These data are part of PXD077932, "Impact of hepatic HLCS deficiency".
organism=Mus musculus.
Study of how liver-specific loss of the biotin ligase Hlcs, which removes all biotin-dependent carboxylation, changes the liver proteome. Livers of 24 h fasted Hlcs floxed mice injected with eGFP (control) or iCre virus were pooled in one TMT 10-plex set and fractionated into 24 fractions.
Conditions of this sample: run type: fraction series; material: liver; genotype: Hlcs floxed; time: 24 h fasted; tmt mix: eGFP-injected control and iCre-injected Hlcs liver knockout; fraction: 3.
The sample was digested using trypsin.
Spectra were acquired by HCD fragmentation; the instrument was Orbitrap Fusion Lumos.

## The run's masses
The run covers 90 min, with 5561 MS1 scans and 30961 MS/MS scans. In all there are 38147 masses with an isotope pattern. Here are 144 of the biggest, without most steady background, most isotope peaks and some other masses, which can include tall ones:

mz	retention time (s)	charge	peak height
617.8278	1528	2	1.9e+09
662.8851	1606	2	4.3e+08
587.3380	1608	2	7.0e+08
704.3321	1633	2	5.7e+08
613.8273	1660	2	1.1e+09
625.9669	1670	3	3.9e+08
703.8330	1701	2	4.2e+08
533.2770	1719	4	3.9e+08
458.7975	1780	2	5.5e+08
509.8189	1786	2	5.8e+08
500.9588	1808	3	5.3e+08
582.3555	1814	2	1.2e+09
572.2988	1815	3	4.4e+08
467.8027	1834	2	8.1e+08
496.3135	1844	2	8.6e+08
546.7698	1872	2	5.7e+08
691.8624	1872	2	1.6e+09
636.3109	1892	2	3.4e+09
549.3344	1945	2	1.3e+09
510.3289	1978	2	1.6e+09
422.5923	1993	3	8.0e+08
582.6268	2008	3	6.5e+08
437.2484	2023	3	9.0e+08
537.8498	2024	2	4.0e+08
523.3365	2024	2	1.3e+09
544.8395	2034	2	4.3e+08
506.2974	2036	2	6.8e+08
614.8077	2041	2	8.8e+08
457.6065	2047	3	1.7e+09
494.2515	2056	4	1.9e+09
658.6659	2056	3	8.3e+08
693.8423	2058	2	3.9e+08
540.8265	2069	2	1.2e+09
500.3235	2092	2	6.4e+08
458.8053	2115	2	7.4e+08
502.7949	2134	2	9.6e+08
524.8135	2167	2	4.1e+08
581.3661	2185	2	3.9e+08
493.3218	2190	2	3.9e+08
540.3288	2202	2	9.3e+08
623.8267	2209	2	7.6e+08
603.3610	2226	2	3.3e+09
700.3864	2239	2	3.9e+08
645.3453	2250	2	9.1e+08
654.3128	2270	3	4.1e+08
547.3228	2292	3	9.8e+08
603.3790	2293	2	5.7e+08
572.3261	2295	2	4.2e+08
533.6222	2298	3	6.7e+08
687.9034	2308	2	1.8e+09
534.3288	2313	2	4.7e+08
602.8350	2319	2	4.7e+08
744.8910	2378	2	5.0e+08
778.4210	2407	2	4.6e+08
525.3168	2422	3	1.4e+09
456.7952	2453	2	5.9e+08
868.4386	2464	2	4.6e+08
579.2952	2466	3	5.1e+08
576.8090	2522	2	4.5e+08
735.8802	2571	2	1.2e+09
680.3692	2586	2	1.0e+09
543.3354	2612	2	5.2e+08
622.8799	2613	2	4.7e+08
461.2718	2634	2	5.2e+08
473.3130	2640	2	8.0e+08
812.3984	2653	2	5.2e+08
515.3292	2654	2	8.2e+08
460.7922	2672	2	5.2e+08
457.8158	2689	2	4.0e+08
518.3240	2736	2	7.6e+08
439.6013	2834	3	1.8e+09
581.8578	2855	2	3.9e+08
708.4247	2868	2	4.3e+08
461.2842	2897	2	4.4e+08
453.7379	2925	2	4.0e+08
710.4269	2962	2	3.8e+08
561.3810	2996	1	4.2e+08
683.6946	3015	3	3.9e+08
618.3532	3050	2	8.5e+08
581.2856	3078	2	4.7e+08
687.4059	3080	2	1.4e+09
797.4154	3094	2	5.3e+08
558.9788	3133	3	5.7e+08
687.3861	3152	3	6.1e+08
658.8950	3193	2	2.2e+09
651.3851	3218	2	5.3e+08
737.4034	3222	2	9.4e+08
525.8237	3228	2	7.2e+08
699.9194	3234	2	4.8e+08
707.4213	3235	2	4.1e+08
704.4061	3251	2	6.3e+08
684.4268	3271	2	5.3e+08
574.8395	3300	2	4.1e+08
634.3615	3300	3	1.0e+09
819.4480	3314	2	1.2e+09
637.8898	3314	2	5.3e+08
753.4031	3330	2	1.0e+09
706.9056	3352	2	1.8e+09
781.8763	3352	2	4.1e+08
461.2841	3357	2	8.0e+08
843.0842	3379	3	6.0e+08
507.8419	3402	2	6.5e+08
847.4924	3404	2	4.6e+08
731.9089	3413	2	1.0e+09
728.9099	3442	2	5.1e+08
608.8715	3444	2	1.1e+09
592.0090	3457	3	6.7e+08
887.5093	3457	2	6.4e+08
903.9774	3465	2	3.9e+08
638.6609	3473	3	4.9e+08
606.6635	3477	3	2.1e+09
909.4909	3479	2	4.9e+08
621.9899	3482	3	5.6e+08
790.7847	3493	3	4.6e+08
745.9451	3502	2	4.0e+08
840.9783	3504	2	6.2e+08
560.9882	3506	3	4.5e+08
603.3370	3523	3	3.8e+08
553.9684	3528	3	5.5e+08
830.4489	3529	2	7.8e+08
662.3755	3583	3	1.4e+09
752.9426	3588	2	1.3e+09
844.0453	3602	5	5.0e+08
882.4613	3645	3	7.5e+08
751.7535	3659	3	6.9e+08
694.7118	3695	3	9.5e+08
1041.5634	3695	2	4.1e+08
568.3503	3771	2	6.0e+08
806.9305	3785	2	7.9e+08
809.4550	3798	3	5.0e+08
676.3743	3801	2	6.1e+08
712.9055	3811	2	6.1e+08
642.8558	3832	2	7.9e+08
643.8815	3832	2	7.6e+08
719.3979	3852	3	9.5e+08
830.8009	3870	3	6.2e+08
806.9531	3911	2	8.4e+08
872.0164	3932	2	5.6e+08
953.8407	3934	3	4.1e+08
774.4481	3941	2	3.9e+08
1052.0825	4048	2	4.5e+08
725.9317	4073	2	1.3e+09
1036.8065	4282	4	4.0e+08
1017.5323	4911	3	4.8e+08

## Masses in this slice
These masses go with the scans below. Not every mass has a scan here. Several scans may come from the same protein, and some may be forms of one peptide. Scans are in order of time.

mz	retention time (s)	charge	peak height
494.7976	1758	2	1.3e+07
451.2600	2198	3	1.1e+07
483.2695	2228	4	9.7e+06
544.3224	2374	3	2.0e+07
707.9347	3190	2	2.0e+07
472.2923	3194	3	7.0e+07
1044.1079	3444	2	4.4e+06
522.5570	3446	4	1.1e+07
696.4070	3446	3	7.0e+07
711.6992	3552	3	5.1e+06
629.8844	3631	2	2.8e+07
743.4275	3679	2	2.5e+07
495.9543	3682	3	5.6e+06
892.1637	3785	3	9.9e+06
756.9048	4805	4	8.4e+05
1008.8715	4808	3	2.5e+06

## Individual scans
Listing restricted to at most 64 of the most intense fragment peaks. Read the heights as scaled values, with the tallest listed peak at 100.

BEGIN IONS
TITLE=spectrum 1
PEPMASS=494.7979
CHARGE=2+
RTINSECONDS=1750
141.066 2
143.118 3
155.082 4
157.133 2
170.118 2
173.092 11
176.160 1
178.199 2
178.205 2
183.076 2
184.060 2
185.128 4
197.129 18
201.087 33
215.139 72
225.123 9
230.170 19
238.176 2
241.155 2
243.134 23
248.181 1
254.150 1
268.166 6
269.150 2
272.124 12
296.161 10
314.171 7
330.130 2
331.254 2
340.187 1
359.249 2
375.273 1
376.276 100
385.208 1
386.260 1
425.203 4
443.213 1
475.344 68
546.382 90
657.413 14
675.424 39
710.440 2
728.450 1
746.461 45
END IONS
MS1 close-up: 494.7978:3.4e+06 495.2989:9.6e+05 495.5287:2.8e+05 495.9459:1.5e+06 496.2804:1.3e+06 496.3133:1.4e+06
Possible identities:
#1 ELAEAVK(tmt) [95%]
From: Beta-ureidopropionase (Upb1, Q8VC97) (or a close relative)
Peak annotations:
157.13	int LA-CO
173.09	int AE-CO
183.08	int AE-H2O
185.13	int LA
201.09	int AE
215.14	a2
225.12	b2-H2O
230.17	cleaved tag
243.13	b2
272.12	int AEA
296.16	b3-H2O
314.17	b3
359.25	y1-NH3
376.28	y1
385.21	int LAEA
425.20	b4-H2O
443.21	b4
475.34	y2
546.38	y3
657.41	y4-H2O
675.42	y4
728.45	y5-H2O
746.46	y5

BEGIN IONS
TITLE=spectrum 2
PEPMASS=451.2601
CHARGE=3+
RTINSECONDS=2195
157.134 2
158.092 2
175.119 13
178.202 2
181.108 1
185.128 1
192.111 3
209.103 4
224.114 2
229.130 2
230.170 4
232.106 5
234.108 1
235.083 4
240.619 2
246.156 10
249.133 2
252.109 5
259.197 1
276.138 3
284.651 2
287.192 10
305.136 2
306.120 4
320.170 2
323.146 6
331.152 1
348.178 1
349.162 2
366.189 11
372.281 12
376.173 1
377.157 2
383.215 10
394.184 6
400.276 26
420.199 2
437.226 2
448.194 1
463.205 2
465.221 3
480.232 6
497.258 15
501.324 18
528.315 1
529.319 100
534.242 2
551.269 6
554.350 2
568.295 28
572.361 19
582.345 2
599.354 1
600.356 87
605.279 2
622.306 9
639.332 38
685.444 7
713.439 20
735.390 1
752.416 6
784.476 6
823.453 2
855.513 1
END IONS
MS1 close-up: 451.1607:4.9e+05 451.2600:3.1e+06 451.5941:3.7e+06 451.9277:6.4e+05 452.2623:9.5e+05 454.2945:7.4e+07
Possible identities:
#1 (tmt)-GLEALAANHAR [99%]
From: Tyrosine--tRNA ligase, mitochondrial (Yars2, Q8BYL4)
Peak annotations:
157.13	int AL-CO
158.09	y1-NH3
175.12	y1
181.11	int HA-CO
185.13	int AL
192.11	y3^2
209.10	int HA
224.11	int NH-CO
229.13	y2-NH3
230.17	cleaved tag
240.62	y4-NH3^2
246.16	y2
249.13	y4^2
252.11	int NH
259.20	a1
276.14	y5-NH3^2
284.65	y5^2
287.19	b1
320.17	y6^2
323.15	int ANH
366.19	y3-NH3
372.28	a2
383.22	y3
394.18	int AANH
400.28	b2
480.23	y4-NH3
497.26	y4
501.32	a3
529.32	b3
551.27	y5-NH3
568.30	y5
572.36	a4
582.35	b4-H2O
600.36	b4
622.31	y6-NH3
639.33	y6
685.44	a5
713.44	b5
735.39	y7-NH3
752.42	y7
784.48	b6
823.45	y8
855.51	b7

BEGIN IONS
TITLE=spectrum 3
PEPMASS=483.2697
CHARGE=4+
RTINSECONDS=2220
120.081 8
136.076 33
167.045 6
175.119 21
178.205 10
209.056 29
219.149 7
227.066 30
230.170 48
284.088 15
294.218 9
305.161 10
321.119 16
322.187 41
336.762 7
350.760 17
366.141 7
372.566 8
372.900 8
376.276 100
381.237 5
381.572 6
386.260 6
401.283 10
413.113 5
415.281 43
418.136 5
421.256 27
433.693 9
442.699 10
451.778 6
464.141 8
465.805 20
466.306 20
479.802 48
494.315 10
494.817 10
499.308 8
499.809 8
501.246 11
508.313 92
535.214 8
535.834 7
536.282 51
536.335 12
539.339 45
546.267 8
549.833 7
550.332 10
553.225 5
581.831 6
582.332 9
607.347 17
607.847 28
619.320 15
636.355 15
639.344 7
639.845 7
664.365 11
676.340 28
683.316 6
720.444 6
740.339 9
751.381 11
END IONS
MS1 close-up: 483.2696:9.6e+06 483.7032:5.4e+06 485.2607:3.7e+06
Possible identities:
#1 (tmt)-K(tmt)LEEGM(ox)DNYK(tmt) [99%]
From: Glutathione S-transferase omega-1 (Gsto1, O09131)
Peak annotations:
136.08	immonium Y
230.17	cleaved tag
294.22	b1^2
350.76	b2^2
376.28	y1
415.28	b3^2
479.80	b4^2
499.31	b5-H2O^2
499.81	b5-H2O^2 iso1
508.31	b5^2
539.34	y2
581.83	b6^2
582.33	b6^2 iso1
636.36	y3-NH3
639.34	b7^2
639.85	b7^2 iso1
751.38	y4-NH3

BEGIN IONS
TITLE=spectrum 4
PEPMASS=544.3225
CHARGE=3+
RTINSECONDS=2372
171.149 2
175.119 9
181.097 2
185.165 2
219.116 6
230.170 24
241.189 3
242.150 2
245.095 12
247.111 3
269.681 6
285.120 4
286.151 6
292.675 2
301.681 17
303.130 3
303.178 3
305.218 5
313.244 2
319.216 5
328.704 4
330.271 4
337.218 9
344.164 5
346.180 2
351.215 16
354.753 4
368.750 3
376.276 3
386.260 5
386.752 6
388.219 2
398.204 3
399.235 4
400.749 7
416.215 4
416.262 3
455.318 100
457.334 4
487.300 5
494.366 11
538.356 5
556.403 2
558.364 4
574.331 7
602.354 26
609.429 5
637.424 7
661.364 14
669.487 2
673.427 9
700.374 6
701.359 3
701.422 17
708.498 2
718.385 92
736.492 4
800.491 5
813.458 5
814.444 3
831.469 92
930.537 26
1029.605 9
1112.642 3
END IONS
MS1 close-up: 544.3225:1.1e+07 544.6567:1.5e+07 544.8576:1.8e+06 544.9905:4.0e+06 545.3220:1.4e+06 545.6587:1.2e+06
Possible identities:
#1 K(tmt)PM(ox)VVLGSSALQR [95%]
From: NADH-ubiquinone oxidoreductase 75 kDa subunit, mitochondrial (Ndufs1, Q91VD9)
Peak annotations:
175.12	y1
219.12	int M(ox)V-CO
230.17	cleaved tag
242.15	int LQ
245.10	int PM(ox)
247.11	int M(ox)V
286.15	y2-NH3
292.68	b3-H2O^2
301.68	b3^2
303.13	int GSSA
303.18	y2
330.27	a1
344.16	int PM(ox)V
346.18	int M(ox)VV
351.22	b4^2
399.24	y3-NH3
400.75	b5^2
416.26	y3
455.32	b2
487.30	y4
538.36	b3-CH4SO
574.33	y5
602.35	b3
637.42	b4-CH4SO
661.36	y6
673.43	a4
700.37	y7-H2O
701.36	y7-NH3
701.42	b4
718.39	y7
736.49	b5-CH4SO
800.49	b5
813.46	y8-H2O
814.44	y8-NH3
831.47	y8
930.54	y9
1029.61	y10
1112.64	y11-CH4SO

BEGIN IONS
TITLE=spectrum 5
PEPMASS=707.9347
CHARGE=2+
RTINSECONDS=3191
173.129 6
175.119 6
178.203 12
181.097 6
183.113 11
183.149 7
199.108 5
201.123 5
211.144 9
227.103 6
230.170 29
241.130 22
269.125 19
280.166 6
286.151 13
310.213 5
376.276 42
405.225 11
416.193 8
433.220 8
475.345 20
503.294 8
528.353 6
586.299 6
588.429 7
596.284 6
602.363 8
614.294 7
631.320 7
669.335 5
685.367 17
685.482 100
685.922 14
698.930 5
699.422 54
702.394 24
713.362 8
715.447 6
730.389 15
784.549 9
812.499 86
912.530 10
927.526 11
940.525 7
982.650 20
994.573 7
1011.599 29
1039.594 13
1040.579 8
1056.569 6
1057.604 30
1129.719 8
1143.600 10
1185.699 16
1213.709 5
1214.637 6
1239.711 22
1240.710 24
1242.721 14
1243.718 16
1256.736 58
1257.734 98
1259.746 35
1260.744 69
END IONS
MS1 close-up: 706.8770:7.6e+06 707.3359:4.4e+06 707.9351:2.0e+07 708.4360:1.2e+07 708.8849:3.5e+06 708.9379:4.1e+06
Possible identities:
#1 REFPTVPLVK(tmt) [99%]
From: UTP--glucose-1-phosphate uridylyltransferase (Ugp2, Q91ZJ5)
Peak annotations:
230.17	cleaved tag
269.13	b2-NH3
286.15	b2
310.21	int VPL
376.28	y1
405.23	a3
416.19	b3-NH3
433.22	b3
475.35	y2
588.43	y3
614.29	b5-NH3
631.32	b5
685.48	y4
698.93	p-H2O^2
699.42	p-NH3^2
702.39	a6
713.36	b6-NH3
730.39	b6
784.55	y5
912.53	a8
940.53	b8
982.65	y7
1011.60	a9
1039.59	b9
1129.72	y8

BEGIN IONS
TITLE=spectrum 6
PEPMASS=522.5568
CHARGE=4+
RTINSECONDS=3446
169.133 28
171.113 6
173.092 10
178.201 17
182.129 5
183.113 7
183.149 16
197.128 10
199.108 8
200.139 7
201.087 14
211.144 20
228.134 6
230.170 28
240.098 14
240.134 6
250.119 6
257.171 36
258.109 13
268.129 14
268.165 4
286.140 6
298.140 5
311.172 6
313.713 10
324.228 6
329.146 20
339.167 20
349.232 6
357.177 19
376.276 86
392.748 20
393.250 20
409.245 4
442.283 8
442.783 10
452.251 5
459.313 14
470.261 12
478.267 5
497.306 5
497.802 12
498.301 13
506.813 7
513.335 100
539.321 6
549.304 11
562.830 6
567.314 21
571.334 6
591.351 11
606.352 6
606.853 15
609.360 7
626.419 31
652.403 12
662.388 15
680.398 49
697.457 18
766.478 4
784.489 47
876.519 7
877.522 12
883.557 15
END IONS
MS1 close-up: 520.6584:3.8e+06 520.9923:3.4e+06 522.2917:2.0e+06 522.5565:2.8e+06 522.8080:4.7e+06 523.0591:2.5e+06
Possible identities:
#1 IPLPTSAPVAEQVSALHK(tmt) [99%]
From: Beta-ureidopropionase (Upb1, Q8VC97)
Peak annotations:
169.13	int PV-CO
171.11	int VA
173.09	int AE-CO
183.15	a2
197.13	int PV
199.11	int PT
200.14	int QV-CO
201.09	int AE
211.14	b2
228.13	int QV
230.17	cleaved tag
240.10	int EQ-H2O
257.17	y2^2
258.11	int EQ
268.13	int PTS-H2O
268.17	int APV
286.14	int PTS
313.71	y3^2
324.23	b3
329.15	int AEQ
339.17	int EQV-H2O
349.23	y4^2
357.18	int EQV
376.28	y1
392.75	y5^2
393.25	y5^2 iso1
409.25	int PLPT
442.28	y6^2
497.31	y7-H2O^2
497.80	y7-NH3^2
498.30	y7-NH3^2 iso1
513.34	y2
567.31	int PLPTSA
591.35	b6-H2O
606.35	y9^2
609.36	b6
626.42	y3
652.40	a7
662.39	b7-H2O
680.40	b7
697.46	y4
766.48	y5-H2O
784.49	y5
876.52	b9
883.56	y6

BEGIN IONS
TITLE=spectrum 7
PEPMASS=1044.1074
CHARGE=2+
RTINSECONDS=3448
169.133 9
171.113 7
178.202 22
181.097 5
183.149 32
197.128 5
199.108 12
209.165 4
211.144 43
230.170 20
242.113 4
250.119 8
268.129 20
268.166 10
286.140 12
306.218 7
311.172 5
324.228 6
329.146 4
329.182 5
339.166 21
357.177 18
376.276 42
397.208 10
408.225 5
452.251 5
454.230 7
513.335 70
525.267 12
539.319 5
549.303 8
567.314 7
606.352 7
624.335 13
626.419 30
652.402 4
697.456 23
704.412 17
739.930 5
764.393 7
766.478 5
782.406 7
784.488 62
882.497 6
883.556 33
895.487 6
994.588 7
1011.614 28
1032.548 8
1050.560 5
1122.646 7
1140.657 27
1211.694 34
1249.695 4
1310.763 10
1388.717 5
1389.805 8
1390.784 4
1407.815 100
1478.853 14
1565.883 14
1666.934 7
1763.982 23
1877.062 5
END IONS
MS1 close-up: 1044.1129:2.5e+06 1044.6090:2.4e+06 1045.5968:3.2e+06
Same neutral mass as scan 6, in a different charge state and at about the same time. Recurring here: that scan's b3, y1, y2, y3, y4, y5, y6 and y9^2.
Possible identities:
#1 IPLPTSAPVAEQVSALHK(tmt) [99%]
From: Beta-ureidopropionase (Upb1, Q8VC97)
Peak annotations:
169.13	int PV-CO
171.11	int VA
181.10	int PT-H2O
183.15	a2
197.13	int PV
199.11	int PT
211.14	b2
230.17	cleaved tag
268.13	int PTS-H2O
268.17	int APV
286.14	int PTS
306.22	b3-H2O
324.23	b3
329.15	int AEQ
339.17	int EQV-H2O
357.18	int EQV
376.28	y1
397.21	int PVAE
454.23	int PTSAP
513.34	y2
525.27	int PVAEQ
567.31	int PLPTSA
606.35	y9^2
624.34	int PVAEQV
626.42	y3
697.46	y4
704.41	y11^2
739.93	y12^2
766.48	y5-H2O
784.49	y5
882.50	y15^2
883.56	y6
994.59	y7-NH3
1011.61	y7
1122.65	y8-H2O
1140.66	y8
1211.69	y9
1310.76	y10
1389.81	y11-H2O
1407.82	y11
1478.85	y12
1565.88	y13
1666.93	y14
1763.98	y15
1877.06	y16

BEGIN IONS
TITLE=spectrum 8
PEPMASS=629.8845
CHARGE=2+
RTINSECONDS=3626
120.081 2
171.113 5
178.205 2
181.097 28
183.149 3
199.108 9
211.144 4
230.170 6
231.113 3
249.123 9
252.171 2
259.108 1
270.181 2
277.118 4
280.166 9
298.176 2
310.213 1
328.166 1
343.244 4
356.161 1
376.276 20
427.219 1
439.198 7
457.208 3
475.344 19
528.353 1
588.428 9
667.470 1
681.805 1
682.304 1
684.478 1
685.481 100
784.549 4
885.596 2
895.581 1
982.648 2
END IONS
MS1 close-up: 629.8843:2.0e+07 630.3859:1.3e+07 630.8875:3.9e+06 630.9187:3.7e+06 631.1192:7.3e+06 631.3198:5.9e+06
Relative to scan 5, this peptide measures about 156.10 Da lighter. Recurring here: scan 5's y1, y2, y3, y4, y5 and y7. Moved by the same mass: scan 5's b3 to 277.12 (b2 here).
Possible identities:
#1 EFPTVPLVK(tmt) [99%]
From: UTP--glucose-1-phosphate uridylyltransferase (Ugp2, Q91ZJ5)
Peak annotations:
120.08	immonium F
171.11	int PT-CO
181.10	int PT-H2O
183.15	int PL-CO
199.11	int PT
211.14	int PL
230.17	cleaved tag
249.12	a2
259.11	b2-H2O
277.12	b2
280.17	int PTV-H2O
298.18	int PTV
310.21	int VPL
343.24	y4^2
356.16	b3-H2O
376.28	y1
457.21	b4-H2O
475.34	y2
588.43	y3
667.47	y4-H2O
685.48	y4
784.55	y5
885.60	y6
982.65	y7

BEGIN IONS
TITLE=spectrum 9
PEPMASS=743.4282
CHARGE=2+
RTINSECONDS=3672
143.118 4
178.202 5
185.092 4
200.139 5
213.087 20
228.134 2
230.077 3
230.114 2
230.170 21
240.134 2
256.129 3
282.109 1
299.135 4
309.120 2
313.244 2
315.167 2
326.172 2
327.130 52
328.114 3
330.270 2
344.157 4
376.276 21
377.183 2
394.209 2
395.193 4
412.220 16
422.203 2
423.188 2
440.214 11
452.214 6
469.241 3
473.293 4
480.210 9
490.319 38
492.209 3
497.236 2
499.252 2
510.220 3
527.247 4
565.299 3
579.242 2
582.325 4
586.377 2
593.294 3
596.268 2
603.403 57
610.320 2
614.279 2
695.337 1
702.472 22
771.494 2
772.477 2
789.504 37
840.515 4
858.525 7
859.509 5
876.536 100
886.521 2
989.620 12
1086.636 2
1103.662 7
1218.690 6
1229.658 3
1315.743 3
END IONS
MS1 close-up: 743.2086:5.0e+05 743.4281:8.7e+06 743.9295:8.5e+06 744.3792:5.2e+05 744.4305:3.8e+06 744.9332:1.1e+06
Possible identities:
#1 GLPDNISSVLNK(tmt) [99%]
From: UTP--glucose-1-phosphate uridylyltransferase (Ugp2, Q91ZJ5)
Peak annotations:
143.12	a2
185.09	int PD-CO
200.14	int NI-CO
213.09	int PD
228.13	int NI
230.08	int DN
230.17	cleaved tag
315.17	int NIS
326.17	int LPD
327.13	int PDN
376.28	y1
440.21	int LPDN
469.24	a5
473.29	y2-NH3
480.21	b5-NH3
490.32	y2
497.24	b5
527.25	int PDNIS
582.33	a6
586.38	y3-NH3
593.29	b6-NH3
603.40	y3
610.32	b6
614.28	int PDNISS
702.47	y4
771.49	y5-H2O
772.48	y5-NH3
789.50	y5
858.53	y6-H2O
859.51	y6-NH3
876.54	y6
989.62	y7
1086.64	y8-NH3
1103.66	y8
1218.69	y9
1315.74	y10

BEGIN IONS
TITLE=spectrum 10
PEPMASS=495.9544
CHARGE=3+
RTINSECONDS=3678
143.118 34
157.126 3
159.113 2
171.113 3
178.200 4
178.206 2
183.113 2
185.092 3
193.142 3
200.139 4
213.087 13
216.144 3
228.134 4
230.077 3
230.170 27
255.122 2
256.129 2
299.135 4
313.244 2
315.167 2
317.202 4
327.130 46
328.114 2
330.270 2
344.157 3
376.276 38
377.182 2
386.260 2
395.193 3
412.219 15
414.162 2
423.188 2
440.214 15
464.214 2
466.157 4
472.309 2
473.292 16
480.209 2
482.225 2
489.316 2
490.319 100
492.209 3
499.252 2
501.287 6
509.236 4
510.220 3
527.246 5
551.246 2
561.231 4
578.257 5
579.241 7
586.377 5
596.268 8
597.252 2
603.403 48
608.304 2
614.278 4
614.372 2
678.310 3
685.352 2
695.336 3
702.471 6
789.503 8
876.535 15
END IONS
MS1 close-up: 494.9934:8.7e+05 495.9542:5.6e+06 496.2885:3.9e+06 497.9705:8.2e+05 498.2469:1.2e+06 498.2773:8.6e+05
Same neutral mass as scan 9, in a different charge state and at about the same time. Shared peaks include that scan's y1, y2, y3, y4, y5 and y6.
Possible identities:
#1 GLPDNISSVLNK(tmt) [99%]
From: UTP--glucose-1-phosphate uridylyltransferase (Ugp2, Q91ZJ5)
Peak annotations:
143.12	a2
171.11	b2
185.09	int PD-CO
200.14	int NI-CO
213.09	int PD
228.13	int NI
230.08	int DN
230.17	cleaved tag
315.17	int NIS
327.13	int PDN
376.28	y1
440.21	int LPDN
472.31	y2-H2O
473.29	y2-NH3
480.21	b5-NH3
490.32	y2
527.25	int PDNIS
586.38	y3-NH3
603.40	y3
614.28	int PDNISS
702.47	y4
789.50	y5
876.54	y6

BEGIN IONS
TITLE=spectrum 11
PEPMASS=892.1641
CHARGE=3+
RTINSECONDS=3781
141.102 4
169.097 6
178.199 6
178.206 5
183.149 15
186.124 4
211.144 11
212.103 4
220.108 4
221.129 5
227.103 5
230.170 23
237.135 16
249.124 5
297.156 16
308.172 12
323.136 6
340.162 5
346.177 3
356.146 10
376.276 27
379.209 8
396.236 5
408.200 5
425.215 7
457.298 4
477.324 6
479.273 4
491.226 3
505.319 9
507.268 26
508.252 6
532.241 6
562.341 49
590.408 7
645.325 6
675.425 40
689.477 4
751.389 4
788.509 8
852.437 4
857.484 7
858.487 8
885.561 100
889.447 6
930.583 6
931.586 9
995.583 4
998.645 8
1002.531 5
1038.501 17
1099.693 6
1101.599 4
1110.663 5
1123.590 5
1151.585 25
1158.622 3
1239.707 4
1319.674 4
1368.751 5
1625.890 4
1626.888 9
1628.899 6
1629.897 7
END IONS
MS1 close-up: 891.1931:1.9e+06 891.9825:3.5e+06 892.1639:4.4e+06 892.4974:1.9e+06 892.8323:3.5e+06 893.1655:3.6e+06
Possible identities:
#1 VHAAQPFTGELPAQQTLPILGEK(tmt) [99%]
From: Acetyl-CoA carboxylase 2 (Acacb, E9Q4Z2)
Peak annotations:
141.10	int PA-CO
169.10	int PA
183.15	int LP-CO
211.14	int LP
221.13	int FT-CO
230.17	cleaved tag
237.14	b2
249.12	int FT
297.16	int AQP
308.17	b3
346.18	int PFT
376.28	y1
379.21	b4
408.20	int HAAQ
425.22	int PAQQ
479.27	a5
505.32	y2
507.27	b5
532.24	int PFTGE
562.34	y3
645.33	int PFTGEL
675.43	y4
751.39	b7
788.51	y5
852.44	b8
885.56	y6
998.65	y7
1038.50	b10
1099.69	y8
1123.59	a11
1151.59	b11
1319.67	b13

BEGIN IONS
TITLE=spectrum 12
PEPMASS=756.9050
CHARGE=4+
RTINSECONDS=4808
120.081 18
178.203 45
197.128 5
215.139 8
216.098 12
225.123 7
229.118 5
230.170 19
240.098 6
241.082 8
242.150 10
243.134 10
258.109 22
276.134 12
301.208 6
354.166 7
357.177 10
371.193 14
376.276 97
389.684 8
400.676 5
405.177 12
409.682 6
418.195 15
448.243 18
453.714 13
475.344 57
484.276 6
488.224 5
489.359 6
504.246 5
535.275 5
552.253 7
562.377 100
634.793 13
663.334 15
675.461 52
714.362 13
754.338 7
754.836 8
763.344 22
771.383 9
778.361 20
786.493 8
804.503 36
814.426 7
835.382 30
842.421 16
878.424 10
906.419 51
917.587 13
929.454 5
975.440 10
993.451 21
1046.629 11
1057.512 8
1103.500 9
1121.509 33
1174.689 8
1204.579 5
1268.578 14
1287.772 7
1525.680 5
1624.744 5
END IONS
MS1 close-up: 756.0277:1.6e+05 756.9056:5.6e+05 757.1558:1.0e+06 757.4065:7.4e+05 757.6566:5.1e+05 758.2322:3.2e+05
Possible identities:
#1 (tmt)-AM(ox)SQDGASQFQEVILQELELSVK(tmt) [99%]
From: UTP--glucose-1-phosphate uridylyltransferase (Ugp2, Q91ZJ5)
Peak annotations:
120.08	immonium F
215.14	int EL-CO
216.10	int SQ
225.12	int EL-H2O
229.12	int EV
230.17	cleaved tag
240.10	int QE-H2O
242.15	int LQ
243.13	int EL
258.11	int QE
276.13	int QF
301.21	b1
357.18	int QEV
371.19	int LQE
376.28	y1
405.18	int FQE
448.24	b2
475.34	y2
484.28	int ILQE
504.25	int FQEV
535.28	b3
562.38	y3
663.33	b4
675.46	y4
714.36	b5-CH4SO
771.38	b6-CH4SO
778.36	b5
786.49	y5-H2O
804.50	y5
835.38	b6
842.42	b7-CH4SO
878.42	a7
906.42	b7
917.59	y6
929.45	b8-CH4SO
975.44	b8-H2O
993.45	b8
1046.63	y7
1057.51	b9-CH4SO
1103.50	b9-H2O
1121.51	b9
1174.69	y8
1204.58	b10-CH4SO
1268.58	b10
1287.77	y9
1525.68	b12
1624.74	b13

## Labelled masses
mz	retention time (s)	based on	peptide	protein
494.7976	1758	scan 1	ELAEAVK(tmt)	Upb1 (or a close relative)
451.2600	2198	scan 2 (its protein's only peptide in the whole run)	(tmt)-GLEALAANHAR	Yars2 (rests on one peptide)
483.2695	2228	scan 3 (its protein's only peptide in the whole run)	(tmt)-K(tmt)LEEGM(ox)DNYK(tmt)	Gsto1 (rests on one peptide)
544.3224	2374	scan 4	K(tmt)PM(ox)VVLGSSALQR	Ndufs1
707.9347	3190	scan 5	REFPTVPLVK(tmt)	Ugp2
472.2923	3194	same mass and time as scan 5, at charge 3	REFPTVPLVK(tmt)	Ugp2
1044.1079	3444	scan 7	IPLPTSAPVAEQVSALHK(tmt)	Upb1
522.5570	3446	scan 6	IPLPTSAPVAEQVSALHK(tmt)	Upb1
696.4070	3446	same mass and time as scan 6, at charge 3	IPLPTSAPVAEQVSALHK(tmt)	Upb1
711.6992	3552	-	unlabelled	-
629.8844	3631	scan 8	EFPTVPLVK(tmt)	Ugp2
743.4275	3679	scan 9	GLPDNISSVLNK(tmt)	Ugp2
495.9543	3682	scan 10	GLPDNISSVLNK(tmt)	Ugp2
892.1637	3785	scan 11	VHAAQPFTGELPAQQTLPILGEK(tmt)	Acacb
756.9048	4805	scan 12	(tmt)-AM(ox)SQDGASQFQEVILQELELSVK(tmt)	Ugp2
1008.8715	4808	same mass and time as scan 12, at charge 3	(tmt)-AM(ox)SQDGASQFQEVILQELELSVK(tmt)	Ugp2

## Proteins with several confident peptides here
- Scans 1, 6 and 7: 2 peptides of Beta-ureidopropionase (Upb1, Q8VC97). These scans cover residues 81-98 and 368-374 of its 393 residues. 1 of the peptides could also come from a close relative.
- Scans 5, 8, 9, 10 and 12: 4 peptides of UTP--glucose-1-phosphate uridylyltransferase (Ugp2, Q91ZJ5). These scans cover residues 11-33, 96-107 and 422-431 of its 508 residues.